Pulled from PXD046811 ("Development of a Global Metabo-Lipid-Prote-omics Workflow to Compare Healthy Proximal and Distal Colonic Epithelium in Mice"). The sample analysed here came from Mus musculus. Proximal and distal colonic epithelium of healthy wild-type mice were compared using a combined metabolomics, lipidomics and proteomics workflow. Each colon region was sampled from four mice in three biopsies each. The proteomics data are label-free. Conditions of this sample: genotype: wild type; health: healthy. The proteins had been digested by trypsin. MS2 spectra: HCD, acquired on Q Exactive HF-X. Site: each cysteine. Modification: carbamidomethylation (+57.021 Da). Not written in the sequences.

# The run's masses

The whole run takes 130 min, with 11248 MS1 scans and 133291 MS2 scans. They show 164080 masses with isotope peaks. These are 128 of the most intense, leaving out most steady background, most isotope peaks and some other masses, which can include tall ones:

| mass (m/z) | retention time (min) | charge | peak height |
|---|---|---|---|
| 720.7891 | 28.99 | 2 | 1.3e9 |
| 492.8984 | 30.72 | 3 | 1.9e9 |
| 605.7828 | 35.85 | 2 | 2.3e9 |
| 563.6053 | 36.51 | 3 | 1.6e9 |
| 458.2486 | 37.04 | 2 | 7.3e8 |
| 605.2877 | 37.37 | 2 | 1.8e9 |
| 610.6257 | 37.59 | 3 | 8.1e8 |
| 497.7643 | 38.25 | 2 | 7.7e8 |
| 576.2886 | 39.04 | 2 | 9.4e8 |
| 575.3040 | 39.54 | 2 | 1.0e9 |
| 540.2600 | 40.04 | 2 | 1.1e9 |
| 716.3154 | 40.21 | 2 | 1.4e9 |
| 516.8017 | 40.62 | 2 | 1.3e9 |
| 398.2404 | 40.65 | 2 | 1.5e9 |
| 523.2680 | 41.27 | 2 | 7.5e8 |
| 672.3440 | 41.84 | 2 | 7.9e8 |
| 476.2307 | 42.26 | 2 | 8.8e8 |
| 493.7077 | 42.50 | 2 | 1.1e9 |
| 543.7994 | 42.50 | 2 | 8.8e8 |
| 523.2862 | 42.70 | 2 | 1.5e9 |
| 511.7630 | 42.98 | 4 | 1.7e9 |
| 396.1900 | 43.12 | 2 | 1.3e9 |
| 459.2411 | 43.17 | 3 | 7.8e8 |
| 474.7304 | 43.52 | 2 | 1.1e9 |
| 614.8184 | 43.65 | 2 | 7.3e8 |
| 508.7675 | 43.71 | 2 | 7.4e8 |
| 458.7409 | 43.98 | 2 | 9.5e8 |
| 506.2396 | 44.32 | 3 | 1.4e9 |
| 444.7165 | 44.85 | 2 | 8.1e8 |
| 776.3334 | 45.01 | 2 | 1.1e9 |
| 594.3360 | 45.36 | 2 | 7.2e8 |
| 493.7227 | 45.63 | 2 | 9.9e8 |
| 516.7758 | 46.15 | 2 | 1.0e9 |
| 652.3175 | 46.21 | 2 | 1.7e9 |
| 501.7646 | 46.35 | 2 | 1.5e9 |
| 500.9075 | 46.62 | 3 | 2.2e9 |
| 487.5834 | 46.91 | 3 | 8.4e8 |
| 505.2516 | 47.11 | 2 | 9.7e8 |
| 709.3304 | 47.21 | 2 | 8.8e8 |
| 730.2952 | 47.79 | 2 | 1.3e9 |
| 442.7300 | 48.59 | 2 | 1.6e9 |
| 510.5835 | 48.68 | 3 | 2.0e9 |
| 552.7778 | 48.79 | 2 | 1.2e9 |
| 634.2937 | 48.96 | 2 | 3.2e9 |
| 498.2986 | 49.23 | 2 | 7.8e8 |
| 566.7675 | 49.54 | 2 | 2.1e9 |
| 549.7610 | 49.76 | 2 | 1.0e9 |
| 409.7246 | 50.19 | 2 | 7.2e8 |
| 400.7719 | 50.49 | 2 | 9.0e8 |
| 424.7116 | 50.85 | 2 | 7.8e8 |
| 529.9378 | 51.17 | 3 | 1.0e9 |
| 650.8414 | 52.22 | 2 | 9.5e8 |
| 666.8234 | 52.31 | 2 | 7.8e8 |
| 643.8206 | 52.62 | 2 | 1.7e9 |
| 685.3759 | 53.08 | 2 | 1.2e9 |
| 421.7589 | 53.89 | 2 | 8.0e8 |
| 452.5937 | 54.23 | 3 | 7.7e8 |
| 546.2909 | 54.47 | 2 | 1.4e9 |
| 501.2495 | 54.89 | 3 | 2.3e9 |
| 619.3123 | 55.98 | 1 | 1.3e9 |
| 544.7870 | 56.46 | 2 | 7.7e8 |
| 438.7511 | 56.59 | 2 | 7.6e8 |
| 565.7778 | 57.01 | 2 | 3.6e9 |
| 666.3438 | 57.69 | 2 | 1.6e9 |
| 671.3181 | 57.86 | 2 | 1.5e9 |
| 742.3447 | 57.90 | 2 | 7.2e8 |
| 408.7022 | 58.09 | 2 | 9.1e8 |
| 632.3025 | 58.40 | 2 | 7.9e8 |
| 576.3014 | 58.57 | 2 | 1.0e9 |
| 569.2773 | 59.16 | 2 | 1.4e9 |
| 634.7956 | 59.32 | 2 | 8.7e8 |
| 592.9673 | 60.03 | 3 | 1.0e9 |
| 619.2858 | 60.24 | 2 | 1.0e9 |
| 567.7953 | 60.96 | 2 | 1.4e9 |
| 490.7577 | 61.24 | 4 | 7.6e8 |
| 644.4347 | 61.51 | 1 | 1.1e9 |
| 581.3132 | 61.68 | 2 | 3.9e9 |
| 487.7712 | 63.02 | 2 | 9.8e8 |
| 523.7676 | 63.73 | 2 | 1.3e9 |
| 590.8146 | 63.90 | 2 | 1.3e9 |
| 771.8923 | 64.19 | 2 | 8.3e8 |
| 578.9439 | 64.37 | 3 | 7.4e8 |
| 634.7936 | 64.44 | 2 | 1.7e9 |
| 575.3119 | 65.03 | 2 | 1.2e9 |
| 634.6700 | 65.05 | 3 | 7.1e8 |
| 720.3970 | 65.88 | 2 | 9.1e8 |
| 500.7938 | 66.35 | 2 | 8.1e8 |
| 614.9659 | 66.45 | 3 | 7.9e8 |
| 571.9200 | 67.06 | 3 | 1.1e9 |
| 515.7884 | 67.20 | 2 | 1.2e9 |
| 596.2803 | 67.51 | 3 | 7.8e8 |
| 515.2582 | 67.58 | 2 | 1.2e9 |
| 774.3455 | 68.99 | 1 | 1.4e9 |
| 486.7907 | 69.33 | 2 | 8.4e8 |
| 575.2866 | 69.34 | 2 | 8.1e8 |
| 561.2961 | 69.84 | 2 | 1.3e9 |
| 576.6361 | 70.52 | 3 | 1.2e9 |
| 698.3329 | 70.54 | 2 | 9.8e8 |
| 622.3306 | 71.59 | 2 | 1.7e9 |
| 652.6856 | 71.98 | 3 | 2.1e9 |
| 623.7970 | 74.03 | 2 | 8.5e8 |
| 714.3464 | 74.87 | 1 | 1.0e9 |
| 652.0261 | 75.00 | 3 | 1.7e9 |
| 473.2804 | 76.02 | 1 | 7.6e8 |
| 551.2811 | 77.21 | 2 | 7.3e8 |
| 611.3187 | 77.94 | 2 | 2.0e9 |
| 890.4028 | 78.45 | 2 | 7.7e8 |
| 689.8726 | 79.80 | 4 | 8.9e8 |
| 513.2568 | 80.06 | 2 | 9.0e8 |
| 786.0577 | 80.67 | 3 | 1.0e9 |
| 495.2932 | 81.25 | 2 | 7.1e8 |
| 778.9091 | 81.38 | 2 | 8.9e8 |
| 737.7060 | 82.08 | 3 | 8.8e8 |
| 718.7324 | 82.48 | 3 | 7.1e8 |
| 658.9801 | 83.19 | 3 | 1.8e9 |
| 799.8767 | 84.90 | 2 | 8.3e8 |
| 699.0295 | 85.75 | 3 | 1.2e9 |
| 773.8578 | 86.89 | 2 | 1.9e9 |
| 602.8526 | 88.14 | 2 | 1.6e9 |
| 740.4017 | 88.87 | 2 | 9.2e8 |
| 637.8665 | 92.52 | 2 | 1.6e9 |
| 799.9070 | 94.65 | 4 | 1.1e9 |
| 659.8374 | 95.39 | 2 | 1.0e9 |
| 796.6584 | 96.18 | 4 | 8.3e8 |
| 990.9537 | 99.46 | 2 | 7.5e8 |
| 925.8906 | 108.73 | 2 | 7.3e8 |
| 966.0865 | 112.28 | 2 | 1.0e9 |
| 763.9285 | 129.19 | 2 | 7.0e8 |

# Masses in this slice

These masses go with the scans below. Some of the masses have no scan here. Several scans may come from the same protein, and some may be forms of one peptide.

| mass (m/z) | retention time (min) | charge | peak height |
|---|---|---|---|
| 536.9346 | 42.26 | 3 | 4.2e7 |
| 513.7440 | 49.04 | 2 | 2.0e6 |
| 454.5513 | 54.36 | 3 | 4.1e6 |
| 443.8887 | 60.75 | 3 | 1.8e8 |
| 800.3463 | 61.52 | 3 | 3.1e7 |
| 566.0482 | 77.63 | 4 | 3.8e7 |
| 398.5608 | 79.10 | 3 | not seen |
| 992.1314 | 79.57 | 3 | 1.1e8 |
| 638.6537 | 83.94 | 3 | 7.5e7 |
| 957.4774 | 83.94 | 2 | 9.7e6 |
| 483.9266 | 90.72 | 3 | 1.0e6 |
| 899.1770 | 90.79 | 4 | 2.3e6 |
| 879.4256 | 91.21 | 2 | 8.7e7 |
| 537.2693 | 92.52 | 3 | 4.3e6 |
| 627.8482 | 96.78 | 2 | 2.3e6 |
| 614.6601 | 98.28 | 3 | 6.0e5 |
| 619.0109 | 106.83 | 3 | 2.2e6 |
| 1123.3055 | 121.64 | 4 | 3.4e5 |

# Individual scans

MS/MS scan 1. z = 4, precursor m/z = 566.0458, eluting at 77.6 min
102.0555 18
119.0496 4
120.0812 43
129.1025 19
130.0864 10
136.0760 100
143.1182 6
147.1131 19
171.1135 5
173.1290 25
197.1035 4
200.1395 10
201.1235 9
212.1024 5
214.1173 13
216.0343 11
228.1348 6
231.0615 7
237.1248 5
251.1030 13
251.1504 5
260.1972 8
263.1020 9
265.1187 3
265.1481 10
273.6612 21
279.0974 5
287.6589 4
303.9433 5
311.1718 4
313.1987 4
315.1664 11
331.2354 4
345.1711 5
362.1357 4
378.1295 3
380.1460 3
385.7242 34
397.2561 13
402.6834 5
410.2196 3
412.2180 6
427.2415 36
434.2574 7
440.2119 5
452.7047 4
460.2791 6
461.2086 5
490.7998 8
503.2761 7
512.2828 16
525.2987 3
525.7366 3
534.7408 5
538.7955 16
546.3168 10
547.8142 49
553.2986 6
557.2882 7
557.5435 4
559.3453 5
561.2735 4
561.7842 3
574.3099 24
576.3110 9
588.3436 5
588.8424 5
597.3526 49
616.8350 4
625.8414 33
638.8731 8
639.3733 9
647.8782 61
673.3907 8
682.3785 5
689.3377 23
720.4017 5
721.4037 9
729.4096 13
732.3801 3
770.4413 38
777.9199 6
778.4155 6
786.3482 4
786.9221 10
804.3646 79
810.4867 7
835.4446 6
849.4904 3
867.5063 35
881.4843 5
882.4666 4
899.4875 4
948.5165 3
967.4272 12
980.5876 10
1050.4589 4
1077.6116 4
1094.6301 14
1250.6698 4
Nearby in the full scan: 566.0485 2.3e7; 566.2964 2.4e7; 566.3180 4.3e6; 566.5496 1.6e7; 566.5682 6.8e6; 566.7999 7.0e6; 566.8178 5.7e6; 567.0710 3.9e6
Assignments: 136.0760 -> imm Y, 804.3646 -> b7+, 647.8782 -> y12++, 597.3526 -> y11++, 547.8142 -> y10++, 120.0812 -> imm F, 427.2415 -> b4+, 867.5063 -> y8+, 173.1290 -> internal TV-CO, 574.3099 -> b5+, 689.3377 -> b6+, 147.1131 -> y1+, 129.1025 -> y1-H2O+, 512.2828 -> y4+, 1094.6301 -> y10+, 729.4096 -> y13++, 251.1030 -> internal DY-CO, 397.2561 -> y3+, 214.1173 -> internal VN, 967.4272 -> b8+, 315.1664 -> internal TVN, 200.1395 -> internal NL-CO, 786.9221 -> y14++, 546.3168 -> a5+, 980.5876 -> y9+, 130.0864 -> y1-NH3+, 201.1235 -> internal TV, 263.1020 -> internal FD, 639.3733 -> y12-H2O++ 13C, 490.7998 -> y9++, 260.1972 -> y2+, 638.8731 -> y12-H2O++, 231.0615 -> internal DD, 810.4867 -> y7+, 434.2574 -> y8++, 557.2882 -> b5-NH3+, 778.4155 -> y14-NH3++, 228.1348 -> internal NL, 143.1182 -> internal LG-CO, 777.9199 -> y14-H2O++, 588.8424 -> y11-NH3++, 588.3436 -> y11-H2O++, 237.1248 -> internal YT-CO, 720.4017 -> y13-H2O++, 402.6834 -> b7++, 345.1711 -> b6++, 534.7408 -> b9++, 171.1135 -> internal LG, 251.1504 -> internal HI, 279.0974 -> internal DY, 786.3482 -> b7-H2O+, 197.1035 -> b2-NH3+, 362.1357 -> internal DYT-H2O, 287.6589 -> b5++, 1077.6116 -> y10-NH3+, 1050.4589 -> b9-H2O+, 313.1987 -> b3+, 525.7366 -> b9-H2O++, 849.4904 -> y8-H2O+, 380.1460 -> internal DYT, 265.1187 -> internal YT, 410.2196 -> b4-NH3+, 378.1295 -> internal FDD
Best match: GRVNFDDYTVNLGGLKDHIK [99%]
Source protein: Glutamine--fructose-6-phosphate aminotransferase [isomerizing] 1 (Gfpt1, P47856)

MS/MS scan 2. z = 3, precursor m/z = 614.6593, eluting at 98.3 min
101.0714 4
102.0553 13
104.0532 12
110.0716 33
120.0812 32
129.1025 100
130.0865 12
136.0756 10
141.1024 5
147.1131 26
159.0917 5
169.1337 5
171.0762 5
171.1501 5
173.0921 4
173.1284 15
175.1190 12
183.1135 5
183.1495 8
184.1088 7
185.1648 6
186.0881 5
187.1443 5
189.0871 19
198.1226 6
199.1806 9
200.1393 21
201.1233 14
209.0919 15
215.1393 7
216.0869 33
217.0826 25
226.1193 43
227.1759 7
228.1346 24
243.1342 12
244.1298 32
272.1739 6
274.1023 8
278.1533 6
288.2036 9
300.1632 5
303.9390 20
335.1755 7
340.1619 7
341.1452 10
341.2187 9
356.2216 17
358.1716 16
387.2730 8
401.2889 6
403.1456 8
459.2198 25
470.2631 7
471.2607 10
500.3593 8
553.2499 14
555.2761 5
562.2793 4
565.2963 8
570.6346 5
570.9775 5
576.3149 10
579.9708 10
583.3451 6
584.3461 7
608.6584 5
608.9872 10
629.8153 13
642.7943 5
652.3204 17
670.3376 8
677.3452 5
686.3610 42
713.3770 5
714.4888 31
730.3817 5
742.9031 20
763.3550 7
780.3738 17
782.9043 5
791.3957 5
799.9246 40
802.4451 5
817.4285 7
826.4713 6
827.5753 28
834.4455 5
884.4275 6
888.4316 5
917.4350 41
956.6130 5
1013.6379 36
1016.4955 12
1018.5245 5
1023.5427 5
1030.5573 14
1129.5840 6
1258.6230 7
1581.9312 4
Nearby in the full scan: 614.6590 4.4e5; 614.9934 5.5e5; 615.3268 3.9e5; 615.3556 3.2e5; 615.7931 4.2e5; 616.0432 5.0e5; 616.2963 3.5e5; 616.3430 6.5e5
Assignments: 129.1025 -> y1-H2O+, 226.1193 -> b2-H2O+, 686.3610 -> y12++, 917.4350 -> y8+, 799.9246 -> y14++, 110.0716 -> imm H, 244.1298 -> b2+, 147.1131 -> y1+, 459.2198 -> y8++, 228.1346 -> internal NI, 200.1393 -> internal NI-CO, 742.9031 -> y13++, 652.3204 -> y6+, 356.2216 -> internal IIE, 780.3738 -> y7+, 358.1716 -> b3+, 553.2499 -> y5+, 102.0553 -> imm E, 629.8153 -> y11++, 1016.4955 -> y9+, 130.0865 -> y1-NH3+, 243.1342 -> internal IE, 104.0532 -> imm M, 576.3149 -> y15+++, 471.2607 -> b4+, 608.9872 -> prec-NH3+++, 341.1452 -> b3-NH3+, 199.1806 -> internal II-CO, 341.2187 -> internal NII, 565.2963 -> y10++, 584.3461 -> b5+, 335.1755 -> y3+, 470.2631 -> internal NIIE, 1258.6230 -> y11+, 215.1393 -> internal IE-CO, 227.1759 -> internal II, 340.1619 -> b3-H2O+, 763.3550 -> y7-NH3+, 278.1533 -> y2+, 826.4713 -> b7+, 1129.5840 -> y10+, 713.3770 -> b6+, 171.0762 -> b3-NH3++, 791.3957 -> y14-NH3++, 677.3452 -> y12-H2O++, 608.6584 -> prec-H2O+++, 782.9043 -> b14++, 101.0714 -> imm Q
Best match: DKNIIELVHQVSMGMK [99%]
Source protein: Tyrosine-protein kinase SYK (Syk, P48025)
Another precursor seems to contribute: SEGELTLLVLR (2+), giving 175.1190 -> y1+, 217.0826 -> b2+, 274.1023 -> b3+, 288.2036 -> y2+, 387.2730 -> y3+, 403.1456 -> b4+, 500.3593 -> y4+, 714.4888 -> y6+, 827.5753 -> y7+, 956.6130 -> y8+, 1013.6379 -> y9+

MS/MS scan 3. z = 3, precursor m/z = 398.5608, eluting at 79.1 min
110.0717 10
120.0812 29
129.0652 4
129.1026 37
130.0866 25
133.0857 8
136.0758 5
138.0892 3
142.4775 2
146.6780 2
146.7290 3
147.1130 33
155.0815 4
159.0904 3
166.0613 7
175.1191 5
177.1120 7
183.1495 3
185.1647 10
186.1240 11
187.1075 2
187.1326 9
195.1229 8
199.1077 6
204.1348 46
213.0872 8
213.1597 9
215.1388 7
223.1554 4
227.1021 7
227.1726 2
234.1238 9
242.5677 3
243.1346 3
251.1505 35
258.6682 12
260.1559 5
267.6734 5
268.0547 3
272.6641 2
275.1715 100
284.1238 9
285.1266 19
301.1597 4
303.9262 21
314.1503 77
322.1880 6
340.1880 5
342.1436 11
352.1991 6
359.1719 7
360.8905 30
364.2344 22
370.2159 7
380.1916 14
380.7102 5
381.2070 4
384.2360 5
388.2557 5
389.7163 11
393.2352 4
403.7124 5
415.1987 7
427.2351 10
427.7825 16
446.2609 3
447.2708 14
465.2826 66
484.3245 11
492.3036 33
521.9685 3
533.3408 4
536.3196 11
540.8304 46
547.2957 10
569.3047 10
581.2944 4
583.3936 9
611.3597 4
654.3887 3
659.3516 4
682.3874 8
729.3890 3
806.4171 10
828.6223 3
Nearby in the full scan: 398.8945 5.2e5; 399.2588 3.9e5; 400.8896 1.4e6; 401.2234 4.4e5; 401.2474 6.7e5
Assignments: 275.1715 -> y3+, 465.2826 -> b4+, 204.1348 -> y2+, 129.1026 -> y1-H2O+, 251.1505 -> b2+, 147.1130 -> y1+, 120.0812 -> imm F, 130.0866 -> y1-NH3+, 364.2344 -> b3+, 447.2708 -> b4-H2O+, 186.1240 -> y2-H2O+, 342.1436 -> internal PD[Dehydrated]F, 110.0717 -> imm H, 806.4171 -> b7+, 352.1991 -> internal HLT, 403.7124 -> b7++, 388.2557 -> y4+, 223.1554 -> a2+, 659.3516 -> b6+, 729.3890 -> y7+, 138.0892 -> y3++, 187.1075 -> y2-NH3+, 272.6641 -> b5-H2O++
Best match: IHLTPD[Dehydrated]FLAGK [85%]
Source protein: Calcium-activated chloride channel regulator 1 (Clca1, Q9D7Z6)

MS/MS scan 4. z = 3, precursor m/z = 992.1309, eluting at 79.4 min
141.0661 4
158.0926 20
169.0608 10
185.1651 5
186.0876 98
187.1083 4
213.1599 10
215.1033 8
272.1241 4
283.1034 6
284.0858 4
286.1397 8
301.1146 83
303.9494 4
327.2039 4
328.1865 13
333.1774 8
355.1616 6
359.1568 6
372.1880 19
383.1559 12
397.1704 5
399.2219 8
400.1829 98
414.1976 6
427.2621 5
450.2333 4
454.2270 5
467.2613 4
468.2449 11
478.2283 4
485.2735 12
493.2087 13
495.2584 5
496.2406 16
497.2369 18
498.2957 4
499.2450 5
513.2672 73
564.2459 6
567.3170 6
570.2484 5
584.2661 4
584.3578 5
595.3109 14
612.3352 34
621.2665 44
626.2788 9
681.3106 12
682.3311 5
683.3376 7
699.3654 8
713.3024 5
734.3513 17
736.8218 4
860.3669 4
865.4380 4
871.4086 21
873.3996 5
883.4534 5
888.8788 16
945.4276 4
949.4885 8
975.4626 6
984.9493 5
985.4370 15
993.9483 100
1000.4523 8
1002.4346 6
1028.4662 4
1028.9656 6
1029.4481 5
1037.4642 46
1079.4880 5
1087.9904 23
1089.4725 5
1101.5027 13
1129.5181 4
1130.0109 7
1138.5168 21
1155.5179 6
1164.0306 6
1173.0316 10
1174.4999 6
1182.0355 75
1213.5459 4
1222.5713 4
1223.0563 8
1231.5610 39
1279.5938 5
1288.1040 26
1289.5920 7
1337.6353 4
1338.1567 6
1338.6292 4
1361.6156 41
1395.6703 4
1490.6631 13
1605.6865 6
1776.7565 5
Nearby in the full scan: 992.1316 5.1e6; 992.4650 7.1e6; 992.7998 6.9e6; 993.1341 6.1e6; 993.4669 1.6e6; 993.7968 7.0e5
Assignments: 993.9483 -> y18++, 400.1829 -> b4+, 186.0876 -> b2+, 301.1146 -> b3+, 1182.0355 -> y22++, 513.2672 -> b5+, 1037.4642 -> y19++, 621.2665 -> y6+, 1361.6156 -> y12+, 1231.5610 -> y23++, 612.3352 -> b6+, 1288.1040 -> y24++, 1087.9904 -> y20++, 871.4086 -> y8+, 1138.5168 -> y21++, 158.0926 -> a2+, 372.1880 -> a4+, 497.2369 -> internal PLGND, 734.3513 -> y7+, 496.2406 -> b5-NH3+, 888.8788 -> y16++, 985.4370 -> y18-NH3++, 595.3109 -> b6-NH3+, 328.1865 -> internal DVL, 493.2087 -> y4+, 1101.5027 -> y10+, 1490.6631 -> y13+, 383.1559 -> b4-NH3+, 681.3106 -> y12++, 485.2735 -> a5+, 169.0608 -> b2-NH3+, 1173.0316 -> y22-H2O++, 213.1599 -> internal VL, 626.2788 -> internal PLGNDE, 399.2219 -> internal ADVL, 286.1397 -> internal ADV, 333.1774 -> y3+, 1000.4523 -> y9+, 215.1033 -> internal DV, 1223.0563 -> y23-NH3++, 699.3654 -> b7+, 564.2459 -> y5+, 1605.6865 -> y14+, 1028.9656 -> y19-H2O++ 13C, 283.1034 -> b3-H2O+, 984.9493 -> y18-H2O++, 185.1651 -> internal VL-CO, 495.2584 -> b5-H2O+, 1776.7565 -> y16+, 883.4534 -> b9-H2O+, 1279.5938 -> y24-NH3++, 945.4276 -> y17++, 187.1083 -> internal VS, 736.8218 -> y13-H2O++, 1028.4662 -> y19-H2O++, 1337.6353 -> y25++, 284.0858 -> b3-NH3+, 860.3669 -> y15++
Best match: NADVLVSTTSPLGNDEPYTEHIGACGEK [99%]
Source protein: Calcium-activated chloride channel regulator 1 (Clca1, Q9D7Z6)

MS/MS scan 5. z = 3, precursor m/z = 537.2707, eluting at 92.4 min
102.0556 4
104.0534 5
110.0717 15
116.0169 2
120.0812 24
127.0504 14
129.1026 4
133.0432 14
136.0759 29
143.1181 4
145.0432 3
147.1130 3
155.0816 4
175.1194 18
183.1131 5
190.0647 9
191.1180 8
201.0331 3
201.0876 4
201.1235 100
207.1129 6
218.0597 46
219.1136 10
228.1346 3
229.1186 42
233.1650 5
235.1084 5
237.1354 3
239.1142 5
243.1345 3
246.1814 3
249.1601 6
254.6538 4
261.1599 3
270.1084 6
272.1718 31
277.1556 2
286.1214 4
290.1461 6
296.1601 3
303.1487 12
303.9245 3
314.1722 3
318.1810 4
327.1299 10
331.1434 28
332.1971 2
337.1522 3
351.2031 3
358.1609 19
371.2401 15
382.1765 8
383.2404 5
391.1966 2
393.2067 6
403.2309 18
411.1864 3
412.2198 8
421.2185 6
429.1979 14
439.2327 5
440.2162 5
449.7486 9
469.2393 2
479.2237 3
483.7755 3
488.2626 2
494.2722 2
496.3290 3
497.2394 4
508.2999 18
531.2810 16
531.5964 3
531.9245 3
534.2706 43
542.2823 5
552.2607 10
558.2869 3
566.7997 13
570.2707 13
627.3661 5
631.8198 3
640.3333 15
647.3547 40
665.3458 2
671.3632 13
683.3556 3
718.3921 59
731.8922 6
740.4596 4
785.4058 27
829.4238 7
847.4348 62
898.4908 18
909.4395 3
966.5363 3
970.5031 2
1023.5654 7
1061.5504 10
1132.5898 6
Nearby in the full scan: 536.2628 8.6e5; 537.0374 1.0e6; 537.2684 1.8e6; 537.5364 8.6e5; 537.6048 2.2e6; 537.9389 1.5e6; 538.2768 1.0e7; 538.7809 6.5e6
Assignments: 218.0597 -> b2+, 272.1718 -> y2+, 136.0759 -> imm Y, 331.1434 -> b3+, 785.4058 -> y6+, 120.0812 -> imm F, 508.2999 -> y4+, 898.4908 -> y7+, 175.1194 -> y1+, 531.2810 -> y8++, 110.0717 -> imm H, 371.2401 -> y3+, 640.3333 -> y10++, 133.0432 -> a1+, 566.7997 -> y9++, 671.3632 -> y5+, 303.1487 -> a3+, 1061.5504 -> y8+, 190.0647 -> a2+, 449.7486 -> y7++, 382.1765 -> internal FAY, 393.2067 -> y6++, 1132.5898 -> y9+, 254.6538 -> y4++, 318.1810 -> internal GIF, 531.5964 -> prec-NH3+++, 558.2869 -> y9-NH3++, 631.8198 -> y10-NH3++, 332.1971 -> internal IFA, 391.1966 -> internal YLN
Best match: CGIFAYLNYHVPR [99%]
Source protein: Glutamine--fructose-6-phosphate aminotransferase [isomerizing] 1 (Gfpt1, P47856)
Another precursor seems to contribute: HTVTMIPGDGIGPELMLHVK (4+), giving 147.1130 -> y1+, 239.1142 -> b2+, 246.1814 -> y2+, 383.2404 -> y3+, 439.2327 -> b4+, 570.2707 -> b5+, 627.3661 -> y5+, 683.3556 -> b6+, 1023.5654 -> y9+

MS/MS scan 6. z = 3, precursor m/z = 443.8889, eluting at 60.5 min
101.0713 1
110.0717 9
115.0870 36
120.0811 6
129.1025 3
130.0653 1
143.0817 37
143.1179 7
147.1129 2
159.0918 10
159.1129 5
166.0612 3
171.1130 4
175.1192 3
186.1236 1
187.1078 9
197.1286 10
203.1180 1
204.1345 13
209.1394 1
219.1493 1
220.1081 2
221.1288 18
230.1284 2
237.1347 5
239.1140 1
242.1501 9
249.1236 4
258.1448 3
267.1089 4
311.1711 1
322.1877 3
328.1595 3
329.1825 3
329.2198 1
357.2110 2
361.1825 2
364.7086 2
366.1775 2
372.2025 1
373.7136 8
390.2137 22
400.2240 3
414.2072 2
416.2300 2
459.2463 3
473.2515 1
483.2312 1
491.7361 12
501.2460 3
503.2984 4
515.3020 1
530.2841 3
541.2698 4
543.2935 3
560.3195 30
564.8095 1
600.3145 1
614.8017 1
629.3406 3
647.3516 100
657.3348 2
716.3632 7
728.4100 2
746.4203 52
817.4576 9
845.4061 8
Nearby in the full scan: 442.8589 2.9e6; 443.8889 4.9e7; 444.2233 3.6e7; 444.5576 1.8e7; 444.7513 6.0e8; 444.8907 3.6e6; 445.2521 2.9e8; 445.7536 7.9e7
Assignments: 221.1288 -> a2+, 491.7361 -> y7++, 159.0918 -> imm W, 110.0717 -> imm H, 845.4061 -> y6+, 716.3632 -> y5+, 120.0811 -> imm F, 249.1236 -> b2+, 541.2698 -> y8++, 459.2463 -> y3+, 530.2841 -> y4+, 328.1595 -> y7+++, 322.1877 -> y2+, 175.1192 -> y1+, 230.1284 -> y3++, 361.1825 -> y8+++, 614.8017 -> y9++
Best match: TFVHEWAHFR [99%]
Source protein: Calcium-activated chloride channel regulator 1 (Clca1, Q9D7Z6)

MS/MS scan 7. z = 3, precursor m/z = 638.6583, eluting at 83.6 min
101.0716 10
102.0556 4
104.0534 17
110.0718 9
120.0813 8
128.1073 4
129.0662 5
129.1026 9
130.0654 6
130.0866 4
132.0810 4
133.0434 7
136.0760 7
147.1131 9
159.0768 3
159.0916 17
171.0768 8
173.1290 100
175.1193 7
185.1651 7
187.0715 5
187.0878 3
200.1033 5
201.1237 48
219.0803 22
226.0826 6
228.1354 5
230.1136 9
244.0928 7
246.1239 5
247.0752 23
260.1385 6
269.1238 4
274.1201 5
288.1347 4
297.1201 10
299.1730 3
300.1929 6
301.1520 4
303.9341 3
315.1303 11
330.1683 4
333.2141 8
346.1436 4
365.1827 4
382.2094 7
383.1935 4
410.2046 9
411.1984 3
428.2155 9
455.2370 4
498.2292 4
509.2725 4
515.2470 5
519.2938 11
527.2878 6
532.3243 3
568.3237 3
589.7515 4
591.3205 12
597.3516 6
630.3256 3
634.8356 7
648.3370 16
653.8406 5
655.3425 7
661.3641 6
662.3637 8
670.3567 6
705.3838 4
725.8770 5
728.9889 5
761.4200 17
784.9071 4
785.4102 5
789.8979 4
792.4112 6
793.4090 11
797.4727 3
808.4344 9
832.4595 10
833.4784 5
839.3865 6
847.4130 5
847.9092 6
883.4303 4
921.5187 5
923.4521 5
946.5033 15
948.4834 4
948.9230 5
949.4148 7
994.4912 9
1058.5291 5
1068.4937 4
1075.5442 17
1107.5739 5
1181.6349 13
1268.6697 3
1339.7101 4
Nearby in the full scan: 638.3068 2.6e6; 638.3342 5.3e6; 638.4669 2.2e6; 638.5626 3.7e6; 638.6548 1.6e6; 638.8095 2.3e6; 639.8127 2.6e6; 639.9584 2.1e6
Assignments: 247.0752 -> b2+, 219.0803 -> a2+, 104.0534 -> imm M, 1181.6349 -> y10+, 591.3205 -> y10++, 101.0716 -> imm Q, 808.4344 -> y7+, 230.1136 -> internal ATG, 120.0813 -> imm F, 634.8356 -> y11++, 175.1193 -> y1+, 136.0760 -> imm Y, 670.3567 -> y12++, 661.3641 -> y6+, 725.8770 -> y13-NH3++, 785.4102 -> y14++ 13C, 921.5187 -> y8+, 784.9071 -> y14++, 346.1436 -> b3+, 102.0556 -> imm E, 1339.7101 -> y12+, 301.1520 -> internal TQA, 1268.6697 -> y11+, 532.3243 -> y5+
Best match: DMVTQASPYLFEATGKR [90%]
Source protein: Calcium-activated chloride channel regulator 1 (Clca1, Q9D7Z6)
Another precursor seems to contribute: SLENAIEWSVK (2+), giving 147.1131 -> y1+, 201.1237 -> b2+, 330.1683 -> b3+, 333.2141 -> y3+, 515.2470 -> b5+, 519.2938 -> y4+, 648.3370 -> y5+, 761.4200 -> y6+, 832.4595 -> y7+, 946.5033 -> y8+, 1075.5442 -> y9+

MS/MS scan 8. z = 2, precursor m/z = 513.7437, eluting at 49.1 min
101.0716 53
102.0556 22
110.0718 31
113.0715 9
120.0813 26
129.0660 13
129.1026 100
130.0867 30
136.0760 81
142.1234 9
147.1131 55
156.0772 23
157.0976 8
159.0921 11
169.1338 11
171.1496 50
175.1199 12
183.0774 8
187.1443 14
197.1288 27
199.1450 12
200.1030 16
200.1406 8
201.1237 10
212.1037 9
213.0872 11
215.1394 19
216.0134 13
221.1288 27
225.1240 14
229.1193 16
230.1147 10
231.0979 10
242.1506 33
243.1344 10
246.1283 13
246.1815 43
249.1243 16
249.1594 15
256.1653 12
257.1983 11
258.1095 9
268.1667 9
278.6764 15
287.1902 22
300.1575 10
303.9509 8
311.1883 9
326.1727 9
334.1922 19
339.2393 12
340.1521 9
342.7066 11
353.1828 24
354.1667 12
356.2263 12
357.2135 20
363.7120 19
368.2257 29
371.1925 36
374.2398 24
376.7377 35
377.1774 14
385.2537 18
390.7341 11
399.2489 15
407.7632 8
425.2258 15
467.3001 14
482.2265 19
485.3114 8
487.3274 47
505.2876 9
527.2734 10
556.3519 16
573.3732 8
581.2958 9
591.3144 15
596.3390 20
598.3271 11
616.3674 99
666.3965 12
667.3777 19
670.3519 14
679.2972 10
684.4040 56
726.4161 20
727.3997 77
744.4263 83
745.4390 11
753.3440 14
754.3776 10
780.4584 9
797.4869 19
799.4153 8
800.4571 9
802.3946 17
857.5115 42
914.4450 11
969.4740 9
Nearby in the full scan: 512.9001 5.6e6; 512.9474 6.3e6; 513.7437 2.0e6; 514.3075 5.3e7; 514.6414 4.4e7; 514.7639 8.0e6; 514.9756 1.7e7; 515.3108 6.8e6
Assignments: no ion series assigned
Best match: not identified

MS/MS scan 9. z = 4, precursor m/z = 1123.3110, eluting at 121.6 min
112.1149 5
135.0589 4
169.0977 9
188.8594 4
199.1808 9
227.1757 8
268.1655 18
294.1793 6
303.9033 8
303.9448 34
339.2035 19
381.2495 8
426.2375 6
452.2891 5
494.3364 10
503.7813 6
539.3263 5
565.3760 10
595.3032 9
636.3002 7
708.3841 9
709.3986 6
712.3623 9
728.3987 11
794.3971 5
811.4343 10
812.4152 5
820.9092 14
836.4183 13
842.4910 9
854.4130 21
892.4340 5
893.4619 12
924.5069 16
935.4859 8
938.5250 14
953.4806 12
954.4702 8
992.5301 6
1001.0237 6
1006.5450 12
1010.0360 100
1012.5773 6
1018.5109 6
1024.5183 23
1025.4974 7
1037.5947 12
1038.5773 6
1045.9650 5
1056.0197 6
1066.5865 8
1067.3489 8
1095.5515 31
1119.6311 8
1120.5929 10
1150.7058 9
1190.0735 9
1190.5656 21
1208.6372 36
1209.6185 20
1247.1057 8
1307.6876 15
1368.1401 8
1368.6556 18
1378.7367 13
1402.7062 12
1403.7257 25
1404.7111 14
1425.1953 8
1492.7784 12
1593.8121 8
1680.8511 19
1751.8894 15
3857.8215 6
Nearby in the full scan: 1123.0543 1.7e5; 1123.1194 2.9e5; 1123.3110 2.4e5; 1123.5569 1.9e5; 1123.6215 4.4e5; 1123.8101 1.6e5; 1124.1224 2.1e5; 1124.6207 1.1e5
Assignments: 1190.5656 -> y21++, 1368.6556 -> y24++, 820.9092 -> b14++, 836.4183 -> y7+, 1006.5450 -> b9+, 893.4619 -> b8+, 708.3841 -> b6+, 595.3032 -> b5+, 1119.6311 -> b10+, 1425.1953 -> y25++, 1247.1057 -> y22++, 935.4859 -> y8+, 636.3002 -> y5+, 503.7813 -> b9++
Best match: HVQMVLGQLIDENYLDQLSEEVN[Deamidated]DKLQESGQVTVSELCK at M+1 [35%]; alternatively HVQMVLGQLIDENYLDQLSEEVNDKLQESGQVTVSELCK at M+2 [25%]; alternatively HVQMVLGQLIDENYLDQLSEEVNDKLQ[Deamidated]ESGQVTVSELCK at M+1 [10%]; alternatively HVQMVLGQLIDENYLDQLSEEVNDKLQESGQ[Deamidated]VTVSELCK at M+1 [10%]
Source protein: E3 UFM1-protein ligase 1 (Ufl1, Q8CCJ3), if the peptide is right

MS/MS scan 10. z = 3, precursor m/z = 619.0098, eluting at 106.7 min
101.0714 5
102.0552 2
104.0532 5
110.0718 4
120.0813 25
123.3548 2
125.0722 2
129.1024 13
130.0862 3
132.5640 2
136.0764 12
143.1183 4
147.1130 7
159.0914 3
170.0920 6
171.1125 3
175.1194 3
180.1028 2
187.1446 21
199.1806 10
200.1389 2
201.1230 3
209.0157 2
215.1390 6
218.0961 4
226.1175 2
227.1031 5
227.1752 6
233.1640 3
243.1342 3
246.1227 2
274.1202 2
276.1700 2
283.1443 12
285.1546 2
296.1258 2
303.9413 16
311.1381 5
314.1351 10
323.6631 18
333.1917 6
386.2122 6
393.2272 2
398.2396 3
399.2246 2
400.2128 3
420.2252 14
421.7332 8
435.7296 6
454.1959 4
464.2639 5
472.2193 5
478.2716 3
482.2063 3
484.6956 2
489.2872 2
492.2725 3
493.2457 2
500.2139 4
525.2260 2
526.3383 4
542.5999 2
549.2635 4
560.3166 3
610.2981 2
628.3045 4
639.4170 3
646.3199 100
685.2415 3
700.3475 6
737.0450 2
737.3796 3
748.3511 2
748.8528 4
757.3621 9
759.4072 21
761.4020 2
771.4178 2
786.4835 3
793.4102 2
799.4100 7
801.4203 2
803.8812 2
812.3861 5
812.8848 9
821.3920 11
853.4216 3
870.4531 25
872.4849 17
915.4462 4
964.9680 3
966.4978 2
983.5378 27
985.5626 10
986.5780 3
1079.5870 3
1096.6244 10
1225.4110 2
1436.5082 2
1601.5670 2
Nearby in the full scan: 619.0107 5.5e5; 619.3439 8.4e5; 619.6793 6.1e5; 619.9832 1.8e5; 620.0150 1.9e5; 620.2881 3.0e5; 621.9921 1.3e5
Assignments: 646.3199 -> y5+, 983.5378 -> b8+, 870.4531 -> b7+, 120.0813 -> imm F, 759.4072 -> y6+, 323.6631 -> y5++, 872.4849 -> y7+, 420.2252 -> y3+, 129.1024 -> y1-H2O+, 136.0764 -> imm Y, 283.1443 -> a2+, 199.1806 -> internal IL-CO, 1096.6244 -> b9+, 314.1351 -> internal PES, 985.5626 -> y8+, 147.1130 -> y1+, 799.4100 -> b6+, 227.1752 -> internal IL, 700.3475 -> b5+, 333.1917 -> y2+, 435.7296 -> b7++, 311.1381 -> b2+, 227.1031 -> internal PE, 628.3045 -> y5-H2O+, 143.1183 -> internal VA-CO, 549.2635 -> y4+, 500.2139 -> internal PESW, 492.2725 -> b8++, 130.0862 -> y1-NH3+, 159.0914 -> imm W, 171.1125 -> internal VA, 398.2396 -> internal NVAI, 1079.5870 -> b9-NH3+, 400.2128 -> b6++, 853.4216 -> b7-NH3+, 966.4978 -> b8-NH3+, 771.4178 -> a6+, 276.1700 -> internal FK, 296.1258 -> internal PES-H2O, 246.1227 -> internal SW-CO, 285.1546 -> internal NVA, 102.0552 -> imm E, 274.1202 -> internal SW
Best match: FYFKNVAILIPESWK [99%]
Source protein: Calcium-activated chloride channel regulator 1 (Clca1, Q9D7Z6)

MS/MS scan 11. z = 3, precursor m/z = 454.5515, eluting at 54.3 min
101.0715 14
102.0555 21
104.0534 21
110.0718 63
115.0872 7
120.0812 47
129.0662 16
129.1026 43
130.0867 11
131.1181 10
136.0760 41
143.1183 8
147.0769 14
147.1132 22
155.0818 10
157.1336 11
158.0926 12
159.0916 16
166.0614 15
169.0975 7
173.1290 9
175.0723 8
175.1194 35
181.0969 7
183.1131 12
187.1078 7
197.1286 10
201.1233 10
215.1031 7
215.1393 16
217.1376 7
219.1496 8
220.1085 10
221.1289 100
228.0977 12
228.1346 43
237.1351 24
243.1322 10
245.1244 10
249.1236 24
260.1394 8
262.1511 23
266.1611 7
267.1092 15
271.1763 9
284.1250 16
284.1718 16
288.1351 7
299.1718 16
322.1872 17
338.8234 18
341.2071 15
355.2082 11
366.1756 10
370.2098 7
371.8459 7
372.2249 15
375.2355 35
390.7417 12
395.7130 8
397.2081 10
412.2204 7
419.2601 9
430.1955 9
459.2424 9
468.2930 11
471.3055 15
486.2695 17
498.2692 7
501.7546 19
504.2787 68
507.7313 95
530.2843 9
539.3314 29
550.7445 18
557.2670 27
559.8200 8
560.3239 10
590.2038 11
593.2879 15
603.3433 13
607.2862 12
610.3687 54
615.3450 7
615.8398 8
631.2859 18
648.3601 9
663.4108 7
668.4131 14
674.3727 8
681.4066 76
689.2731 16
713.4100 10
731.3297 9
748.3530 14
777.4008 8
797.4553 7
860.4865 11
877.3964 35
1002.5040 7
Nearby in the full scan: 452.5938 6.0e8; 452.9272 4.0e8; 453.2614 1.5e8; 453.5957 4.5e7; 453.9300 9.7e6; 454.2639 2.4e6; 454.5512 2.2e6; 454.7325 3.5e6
Relative to scan 6, the neutral mass is about 31.99 Da heavier. The peaks in common include that scan's b2+, y1+, y2+, y3+ and y4+. Moved by the same mass, divided by the ion's charge: scan 6's y5+ to 748.3530, y6+ to 877.3964, y7++ to 507.7313, y7+++ to 338.8234, y8++ to 557.2670.
Assignments: 221.1289 -> a2+, 507.7313 -> y7++, 110.0718 -> imm H, 120.0812 -> imm F, 175.1194 -> y1+, 877.3964 -> y6+, 557.2670 -> y8++, 249.1236 -> b2+, 102.0555 -> imm E, 338.8234 -> y7+++, 322.1872 -> y2+, 159.0916 -> imm W, 748.3530 -> y5+, 158.0926 -> y1-NH3+, 243.1322 -> b4++, 366.1756 -> internal VHE, 731.3297 -> y5-NH3+, 430.1955 -> y6-H2O++, 459.2424 -> y3+, 530.2843 -> y4+, 371.8459 -> y8+++
Best match: TFVHEW[Dioxidation]AHFR [90%]
Source protein: Calcium-activated chloride channel regulator 1 (Clca1, Q9D7Z6)

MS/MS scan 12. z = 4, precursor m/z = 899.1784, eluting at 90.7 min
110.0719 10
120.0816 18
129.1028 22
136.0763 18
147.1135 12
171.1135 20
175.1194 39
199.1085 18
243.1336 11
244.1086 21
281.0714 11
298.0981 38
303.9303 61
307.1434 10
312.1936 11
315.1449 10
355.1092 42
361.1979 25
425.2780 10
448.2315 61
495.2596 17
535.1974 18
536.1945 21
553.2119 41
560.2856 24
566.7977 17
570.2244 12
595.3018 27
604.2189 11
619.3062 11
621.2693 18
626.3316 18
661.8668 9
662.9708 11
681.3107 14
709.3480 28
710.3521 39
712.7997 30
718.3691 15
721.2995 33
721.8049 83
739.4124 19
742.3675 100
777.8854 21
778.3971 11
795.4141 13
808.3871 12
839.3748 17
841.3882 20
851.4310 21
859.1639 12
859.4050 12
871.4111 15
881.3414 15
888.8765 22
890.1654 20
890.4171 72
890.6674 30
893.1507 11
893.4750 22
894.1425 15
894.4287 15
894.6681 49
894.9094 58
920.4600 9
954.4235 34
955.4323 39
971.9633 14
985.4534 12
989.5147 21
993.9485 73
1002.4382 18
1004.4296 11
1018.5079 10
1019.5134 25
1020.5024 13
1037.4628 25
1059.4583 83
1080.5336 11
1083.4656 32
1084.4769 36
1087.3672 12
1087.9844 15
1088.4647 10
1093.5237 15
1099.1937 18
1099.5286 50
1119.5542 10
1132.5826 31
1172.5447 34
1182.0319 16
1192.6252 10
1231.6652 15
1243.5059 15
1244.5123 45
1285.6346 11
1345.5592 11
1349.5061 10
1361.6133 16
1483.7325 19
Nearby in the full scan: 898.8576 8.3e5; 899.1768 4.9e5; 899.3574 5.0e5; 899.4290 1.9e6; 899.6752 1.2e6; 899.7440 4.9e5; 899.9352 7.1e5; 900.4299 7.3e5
Relative to scan 4, this peptide measures about 619.31 Da heavier. The peaks in common include scan 4's y8+, y12+, y12++, y16++, y18++, y19++, y20++ and y22++. Shifted by that mass: scan 4's b4+ to 1019.5134 (b9+ here), b5+ to 1132.5826 (b10+ here), b6+ to 1231.6652 (b11+ here).
Assignments: 993.9485 -> y18++, 894.9094 -> prec-NH3++++, 894.6681 -> prec-H2O++++, 1084.4769 -> y10-NH3+, 1132.5826 -> b10+, 1037.4628 -> y19++, 1019.5134 -> b9+, 888.8765 -> y16++, 129.1028 -> y1-H2O+, 136.0763 -> imm Y, 120.0816 -> imm F, 621.2693 -> y6+, 566.7977 -> b10++, 1361.6133 -> y12+, 1182.0319 -> y22++, 1231.6652 -> b11+, 1087.9844 -> y20++, 871.4111 -> y8+, 681.3107 -> y12++, 795.4141 -> b15-H2O++, 147.1135 -> y1+, 243.1336 -> b2+, 662.9708 -> y18+++, 110.0719 -> imm H
Best match: LETFKN[Deamidated]ADVLVSTTSPLGNDEPYTEHIGACGEK [80%]
Source protein: Calcium-activated chloride channel regulator 1 (Clca1, Q9D7Z6), if the peptide is right

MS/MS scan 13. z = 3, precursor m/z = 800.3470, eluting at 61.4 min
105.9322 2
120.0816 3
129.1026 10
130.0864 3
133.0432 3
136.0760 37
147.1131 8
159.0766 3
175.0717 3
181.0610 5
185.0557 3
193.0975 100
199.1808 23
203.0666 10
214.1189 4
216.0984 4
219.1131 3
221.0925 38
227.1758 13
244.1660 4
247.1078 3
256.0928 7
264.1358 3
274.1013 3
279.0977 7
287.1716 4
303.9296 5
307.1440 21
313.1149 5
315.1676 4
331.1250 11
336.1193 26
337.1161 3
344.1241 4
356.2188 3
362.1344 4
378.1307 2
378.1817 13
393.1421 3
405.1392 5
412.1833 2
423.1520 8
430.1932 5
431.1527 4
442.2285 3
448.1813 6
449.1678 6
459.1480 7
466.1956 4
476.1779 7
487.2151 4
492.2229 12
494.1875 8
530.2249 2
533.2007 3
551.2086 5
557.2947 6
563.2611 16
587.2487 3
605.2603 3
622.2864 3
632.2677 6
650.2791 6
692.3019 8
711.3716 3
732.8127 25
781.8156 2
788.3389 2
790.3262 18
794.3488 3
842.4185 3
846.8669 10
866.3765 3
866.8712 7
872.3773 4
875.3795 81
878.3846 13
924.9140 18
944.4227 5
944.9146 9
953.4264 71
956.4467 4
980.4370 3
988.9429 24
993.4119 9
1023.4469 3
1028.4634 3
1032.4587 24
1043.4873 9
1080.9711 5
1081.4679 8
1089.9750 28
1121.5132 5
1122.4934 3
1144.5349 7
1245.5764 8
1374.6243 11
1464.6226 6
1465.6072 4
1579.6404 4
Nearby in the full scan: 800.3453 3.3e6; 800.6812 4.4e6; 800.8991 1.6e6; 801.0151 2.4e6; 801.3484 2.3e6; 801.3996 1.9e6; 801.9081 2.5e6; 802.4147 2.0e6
Assignments: 193.0975 -> a2+, 875.3795 -> y16++, 953.4264 -> y18++, 221.0925 -> b2+, 136.0760 -> imm Y, 1089.9750 -> y21++, 336.1193 -> b3+, 732.8127 -> y13++, 988.9429 -> y19++, 1032.4587 -> y20++, 307.1440 -> y2+, 924.9140 -> y17++, 790.3262 -> y14++, 563.2611 -> y5+, 878.3846 -> y7+, 378.1817 -> y3+, 492.2229 -> y4+, 331.1250 -> internal DSAG, 129.1026 -> y1-H2O+, 846.8669 -> y15++, 203.0666 -> internal DS, 993.4119 -> y8+, 944.9146 -> y18-NH3++, 692.3019 -> y6+, 423.1520 -> b4+, 1081.4679 -> y21-NH3++, 147.1131 -> y1+, 494.1875 -> b5+, 476.1779 -> b5-H2O+, 866.8712 -> y16-NH3++, 279.0977 -> internal YD, 256.0928 -> internal DSA-H2O, 1464.6226 -> y13+, 632.2677 -> b7-H2O+, 650.2791 -> b7+, 1121.5132 -> y9+, 551.2086 -> b6+, 1080.9711 -> y21-H2O++, 405.1392 -> b4-H2O+, 944.4227 -> y18-H2O++, 466.1956 -> a5+, 216.0984 -> internal SAG, 1579.6404 -> y14+, 315.1676 -> internal SAGV, 214.1189 -> internal GVG, 866.3765 -> y16-H2O++, 622.2864 -> a7+, 185.0557 -> internal DS-H2O, 130.0864 -> y1-NH3+, 274.1013 -> internal DSA, 980.4370 -> y19-NH3++, 133.0432 -> imm C(cam), 159.0766 -> internal SA, 794.3488 -> prec-H2O+++, 533.2007 -> b6-H2O+, 175.0717 -> internal DS-CO, 1023.4469 -> y20-H2O++, 781.8156 -> y14-NH3++
Best match: GYDSAGVGLDGGNDKDWEANACK [99%]
Source protein: Glutamine--fructose-6-phosphate aminotransferase [isomerizing] 1 (Gfpt1, P47856)
Another precursor seems to contribute: LIETTSNMNSSYIK (2+), giving 227.1758 -> b2+, 356.2188 -> b3+, 711.3716 -> y6+, 956.4467 -> y8+, 1043.4873 -> y9+, 1144.5349 -> y10+, 1245.5764 -> y11+, 1374.6243 -> y12+

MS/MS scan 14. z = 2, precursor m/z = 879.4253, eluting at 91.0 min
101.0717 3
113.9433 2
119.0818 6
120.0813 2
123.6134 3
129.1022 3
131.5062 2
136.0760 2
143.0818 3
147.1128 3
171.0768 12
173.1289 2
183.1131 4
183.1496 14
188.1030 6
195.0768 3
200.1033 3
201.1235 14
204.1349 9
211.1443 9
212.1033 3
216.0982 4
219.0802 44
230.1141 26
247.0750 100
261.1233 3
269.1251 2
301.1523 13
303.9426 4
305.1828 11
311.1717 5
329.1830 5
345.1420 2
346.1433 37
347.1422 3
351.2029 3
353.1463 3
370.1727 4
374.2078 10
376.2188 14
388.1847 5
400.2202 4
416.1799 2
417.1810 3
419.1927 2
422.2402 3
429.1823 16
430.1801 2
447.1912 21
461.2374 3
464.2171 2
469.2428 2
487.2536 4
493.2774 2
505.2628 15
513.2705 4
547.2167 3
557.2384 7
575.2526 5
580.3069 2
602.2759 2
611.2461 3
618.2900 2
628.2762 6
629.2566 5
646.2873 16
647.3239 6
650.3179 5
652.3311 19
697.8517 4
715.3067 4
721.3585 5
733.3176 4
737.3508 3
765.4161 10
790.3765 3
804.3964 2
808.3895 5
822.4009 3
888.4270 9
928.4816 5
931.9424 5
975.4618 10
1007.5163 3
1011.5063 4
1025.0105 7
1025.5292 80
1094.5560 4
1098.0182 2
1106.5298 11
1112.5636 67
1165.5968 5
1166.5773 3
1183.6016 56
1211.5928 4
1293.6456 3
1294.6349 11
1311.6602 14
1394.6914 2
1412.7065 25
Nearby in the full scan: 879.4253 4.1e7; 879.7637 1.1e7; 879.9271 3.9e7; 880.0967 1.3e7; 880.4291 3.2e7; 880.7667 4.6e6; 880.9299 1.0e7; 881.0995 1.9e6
Compared with scan 7, this peptide measures about 156.12 Da lighter. The peaks in common include scan 7's b2+ and b3+. Moved by the same mass, divided by the ion's charge: scan 7's y7+ to 652.3311 (y6+ here), y8+ to 765.4161 (y7+ here), y10+ to 1025.5292 (y9+ here), y10++ to 513.2705 (y9++ here), y11+ to 1112.5636 (y10+ here).
Assignments: 247.0750 -> b2+, 1025.5292 -> y9+, 1112.5636 -> y10+, 1183.6016 -> y11+, 219.0802 -> a2+, 346.1433 -> b3+, 230.1141 -> internal TQ, 1412.7065 -> y13+, 447.1912 -> b4+, 652.3311 -> y6+, 646.2873 -> b6+, 429.1823 -> b4-H2O+, 505.2628 -> y5+, 376.2188 -> y4+, 201.1235 -> internal VT, 1311.6602 -> y12+, 301.1523 -> internal TQA, 305.1828 -> y3+, 1294.6349 -> y12-NH3+, 1106.5298 -> b10+, 765.4161 -> y7+, 374.2078 -> internal PYL, 204.1349 -> y2+, 557.2384 -> b5-H2O+, 647.3239 -> y12-H2O++, 628.2762 -> b6-H2O+, 329.1830 -> internal VTQ, 721.3585 -> internal PYLFEA, 388.1847 -> internal TQAS, 1165.5968 -> y11-H2O+, 928.4816 -> y8+, 311.1717 -> internal VTQ-H2O, 575.2526 -> b5+, 650.3179 -> internal PYLFE, 629.2566 -> b6-NH3+, 733.3176 -> b7+, 715.3067 -> b7-H2O+, 1094.5560 -> y10-H2O+, 487.2536 -> y5-H2O+, 697.8517 -> y13-H2O++, 400.2202 -> internal VTQA, 183.1131 -> internal VT-H2O, 513.2705 -> y9++, 212.1033 -> internal TQ-H2O, 200.1033 -> internal QA, 101.0717 -> imm Q, 129.1022 -> y1-H2O+, 147.1128 -> y1+, 1007.5163 -> y9-H2O+, 1166.5773 -> y11-NH3+, 461.2374 -> internal SPYL, 261.1233 -> internal PY, 1293.6456 -> y12-H2O+, 618.2900 -> a6+, 120.0813 -> imm F, 1394.6914 -> y13-H2O+, 136.0760 -> imm Y, 173.1289 -> internal VT-CO, 419.1927 -> internal ASPY
Best match: DMVTQASPYLFEATGK [99%]
Source protein: Calcium-activated chloride channel regulator 1 (Clca1, Q9D7Z6)

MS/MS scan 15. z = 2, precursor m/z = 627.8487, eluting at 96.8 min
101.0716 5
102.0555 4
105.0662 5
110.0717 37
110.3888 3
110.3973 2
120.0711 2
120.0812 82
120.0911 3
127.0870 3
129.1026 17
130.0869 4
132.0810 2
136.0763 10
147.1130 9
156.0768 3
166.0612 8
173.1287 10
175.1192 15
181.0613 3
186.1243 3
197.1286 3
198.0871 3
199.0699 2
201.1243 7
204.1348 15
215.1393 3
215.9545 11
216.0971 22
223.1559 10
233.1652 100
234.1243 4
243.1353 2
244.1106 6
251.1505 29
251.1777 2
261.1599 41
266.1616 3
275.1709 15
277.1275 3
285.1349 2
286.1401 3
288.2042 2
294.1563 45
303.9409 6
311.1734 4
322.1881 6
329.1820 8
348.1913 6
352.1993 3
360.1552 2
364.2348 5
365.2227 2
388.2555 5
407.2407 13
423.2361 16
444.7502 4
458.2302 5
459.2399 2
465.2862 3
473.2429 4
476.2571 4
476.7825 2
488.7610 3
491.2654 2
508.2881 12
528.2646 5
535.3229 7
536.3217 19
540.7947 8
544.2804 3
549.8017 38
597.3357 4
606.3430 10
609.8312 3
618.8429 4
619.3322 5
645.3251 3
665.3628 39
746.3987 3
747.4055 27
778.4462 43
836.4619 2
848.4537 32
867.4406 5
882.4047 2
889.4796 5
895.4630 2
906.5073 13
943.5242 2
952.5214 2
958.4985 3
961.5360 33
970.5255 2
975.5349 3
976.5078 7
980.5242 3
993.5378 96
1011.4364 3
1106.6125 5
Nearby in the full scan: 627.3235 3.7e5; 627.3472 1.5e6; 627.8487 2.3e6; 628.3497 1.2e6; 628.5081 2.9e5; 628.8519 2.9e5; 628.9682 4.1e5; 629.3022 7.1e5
Relative to scan 3, the neutral mass is about 61.02 Da heavier. Shared peaks include scan 3's y1+, y2+, y3+ and y4+. Shifted by that mass: scan 3's b7+ to 867.4406.
Assignments: 120.0812 -> imm F, 294.1563 -> b2+, 549.8017 -> y10++, 110.0717 -> imm H, 961.5360 -> y9+, 848.4537 -> y8+, 747.4055 -> y7+, 129.1026 -> a1+, 204.1348 -> y2+, 275.1709 -> y3+, 407.2407 -> b3+, 508.2881 -> b4+, 147.1130 -> y1+, 540.7947 -> y10-H2O++, 535.3229 -> y5+, 619.3322 -> prec-NH3++, 867.4406 -> b7+, 388.2555 -> y4+, 618.8429 -> prec-H2O++, 130.0869 -> y1-NH3+, 473.2429 -> internal PDFL, 186.1243 -> y2-H2O+, 352.1993 -> internal HLT, 544.2804 -> internal PDFLA, 266.1616 -> a2+, 980.5242 -> b8+, 952.5214 -> a8+, 360.1552 -> internal PDF, 943.5242 -> y9-H2O+
Best match: [Carbamyl]-IHLTPDFLAGK [85%]
Source protein: Calcium-activated chloride channel regulator 1 (Clca1, Q9D7Z6)

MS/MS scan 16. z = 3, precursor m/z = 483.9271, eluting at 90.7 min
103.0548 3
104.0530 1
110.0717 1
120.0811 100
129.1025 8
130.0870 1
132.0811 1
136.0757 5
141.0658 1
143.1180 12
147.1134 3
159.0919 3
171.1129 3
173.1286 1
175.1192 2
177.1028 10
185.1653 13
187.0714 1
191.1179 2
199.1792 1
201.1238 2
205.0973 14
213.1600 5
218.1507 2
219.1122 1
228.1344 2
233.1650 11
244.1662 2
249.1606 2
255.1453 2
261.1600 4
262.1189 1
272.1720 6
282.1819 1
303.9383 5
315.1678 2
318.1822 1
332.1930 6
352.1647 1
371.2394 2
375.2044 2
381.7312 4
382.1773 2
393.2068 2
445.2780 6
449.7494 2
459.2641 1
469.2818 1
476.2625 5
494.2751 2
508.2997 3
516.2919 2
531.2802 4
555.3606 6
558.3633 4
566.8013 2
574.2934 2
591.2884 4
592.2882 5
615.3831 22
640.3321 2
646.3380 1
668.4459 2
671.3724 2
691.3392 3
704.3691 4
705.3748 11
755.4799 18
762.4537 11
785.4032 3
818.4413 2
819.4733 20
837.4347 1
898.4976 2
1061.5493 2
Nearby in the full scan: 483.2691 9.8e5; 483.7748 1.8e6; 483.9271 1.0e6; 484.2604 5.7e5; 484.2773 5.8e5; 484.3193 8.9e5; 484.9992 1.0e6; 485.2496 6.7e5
Against scan 5, this peptide measures about 160.03 Da lighter. Shared peaks include scan 5's y6+, y6++, y7+, y7++, y8+, y8++, y9++ and y10++. Moved by the same mass: that scan's b3+ to 171.1129 (b2+ here).
Assignments: 120.0811 -> imm F, 143.1180 -> a2+, 272.1720 -> y2+, 136.0757 -> imm Y, 531.2802 -> y8++, 785.4032 -> y6+, 508.2997 -> y4+, 171.1129 -> b2+, 255.1453 -> y2-NH3+, 566.8013 -> y9++, 671.3724 -> y5+, 175.1192 -> y1+, 371.2394 -> y3+, 640.3321 -> y10++, 382.1773 -> internal FAY, 449.7494 -> y7++, 898.4976 -> y7+, 393.2068 -> y6++, 1061.5493 -> y8+, 318.1822 -> b3+, 110.0717 -> imm H
Best match: GIFAYLNYHVPR [99%]
Source protein: Glutamine--fructose-6-phosphate aminotransferase [isomerizing] 1 (Gfpt1, P47856)

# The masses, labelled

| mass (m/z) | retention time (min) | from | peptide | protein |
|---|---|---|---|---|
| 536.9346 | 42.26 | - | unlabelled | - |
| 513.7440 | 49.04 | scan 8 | unlabelled | - |
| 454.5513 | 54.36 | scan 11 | TFVHEW[Dioxidation]AHFR | Clca1 |
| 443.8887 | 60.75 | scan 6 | TFVHEWAHFR | Clca1 |
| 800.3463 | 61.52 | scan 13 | GYDSAGVGLDGGNDKDWEANACK | Gfpt1 |
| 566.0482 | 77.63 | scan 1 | GRVNFDDYTVNLGGLKDHIK | Gfpt1 |
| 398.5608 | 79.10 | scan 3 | IHLTPD[Dehydrated]FLAGK | Clca1 |
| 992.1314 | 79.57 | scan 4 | NADVLVSTTSPLGNDEPYTEHIGACGEK | Clca1 |
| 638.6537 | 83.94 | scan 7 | DMVTQASPYLFEATGKR | Clca1 |
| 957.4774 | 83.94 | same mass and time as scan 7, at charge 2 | DMVTQASPYLFEATGKR | Clca1 |
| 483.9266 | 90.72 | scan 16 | GIFAYLNYHVPR | Gfpt1 |
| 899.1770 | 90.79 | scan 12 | LETFKN[Deamidated]ADVLVSTTSPLGNDEPYTEHIGACGEK (uncertain) | Clca1, if the peptide is right |
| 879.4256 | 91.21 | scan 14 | DMVTQASPYLFEATGK | Clca1 |
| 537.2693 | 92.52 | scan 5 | CGIFAYLNYHVPR | Gfpt1 |
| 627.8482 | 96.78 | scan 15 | [Carbamyl]-IHLTPDFLAGK | Clca1 |
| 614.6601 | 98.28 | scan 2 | DKNIIELVHQVSMGMK | Syk |
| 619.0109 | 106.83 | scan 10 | FYFKNVAILIPESWK | Clca1 |
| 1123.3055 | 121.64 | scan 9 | HVQMVLGQLIDENYLDQLSEEVN[Deamidated]DKLQESGQVTVSELCK at M+1 (only a guess) | Ufl1, if the peptide is right |

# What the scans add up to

- Scans 1, 5, 13 and 16: 4 peptides of Glutamine--fructose-6-phosphate aminotransferase [isomerizing] 1 (Gfpt1, P47856). These scans cover residues 2-14, 34-56 and 358-377 of its 697 residues.
- Scans 3, 4, 6, 7, 10, 11, 14 and 15: 6 peptides of Calcium-activated chloride channel regulator 1 (Clca1, Q9D7Z6). These scans cover residues 55-86, 101-128, 132-142 and 153-162 of its 913 residues. Scan 12 may belong here too.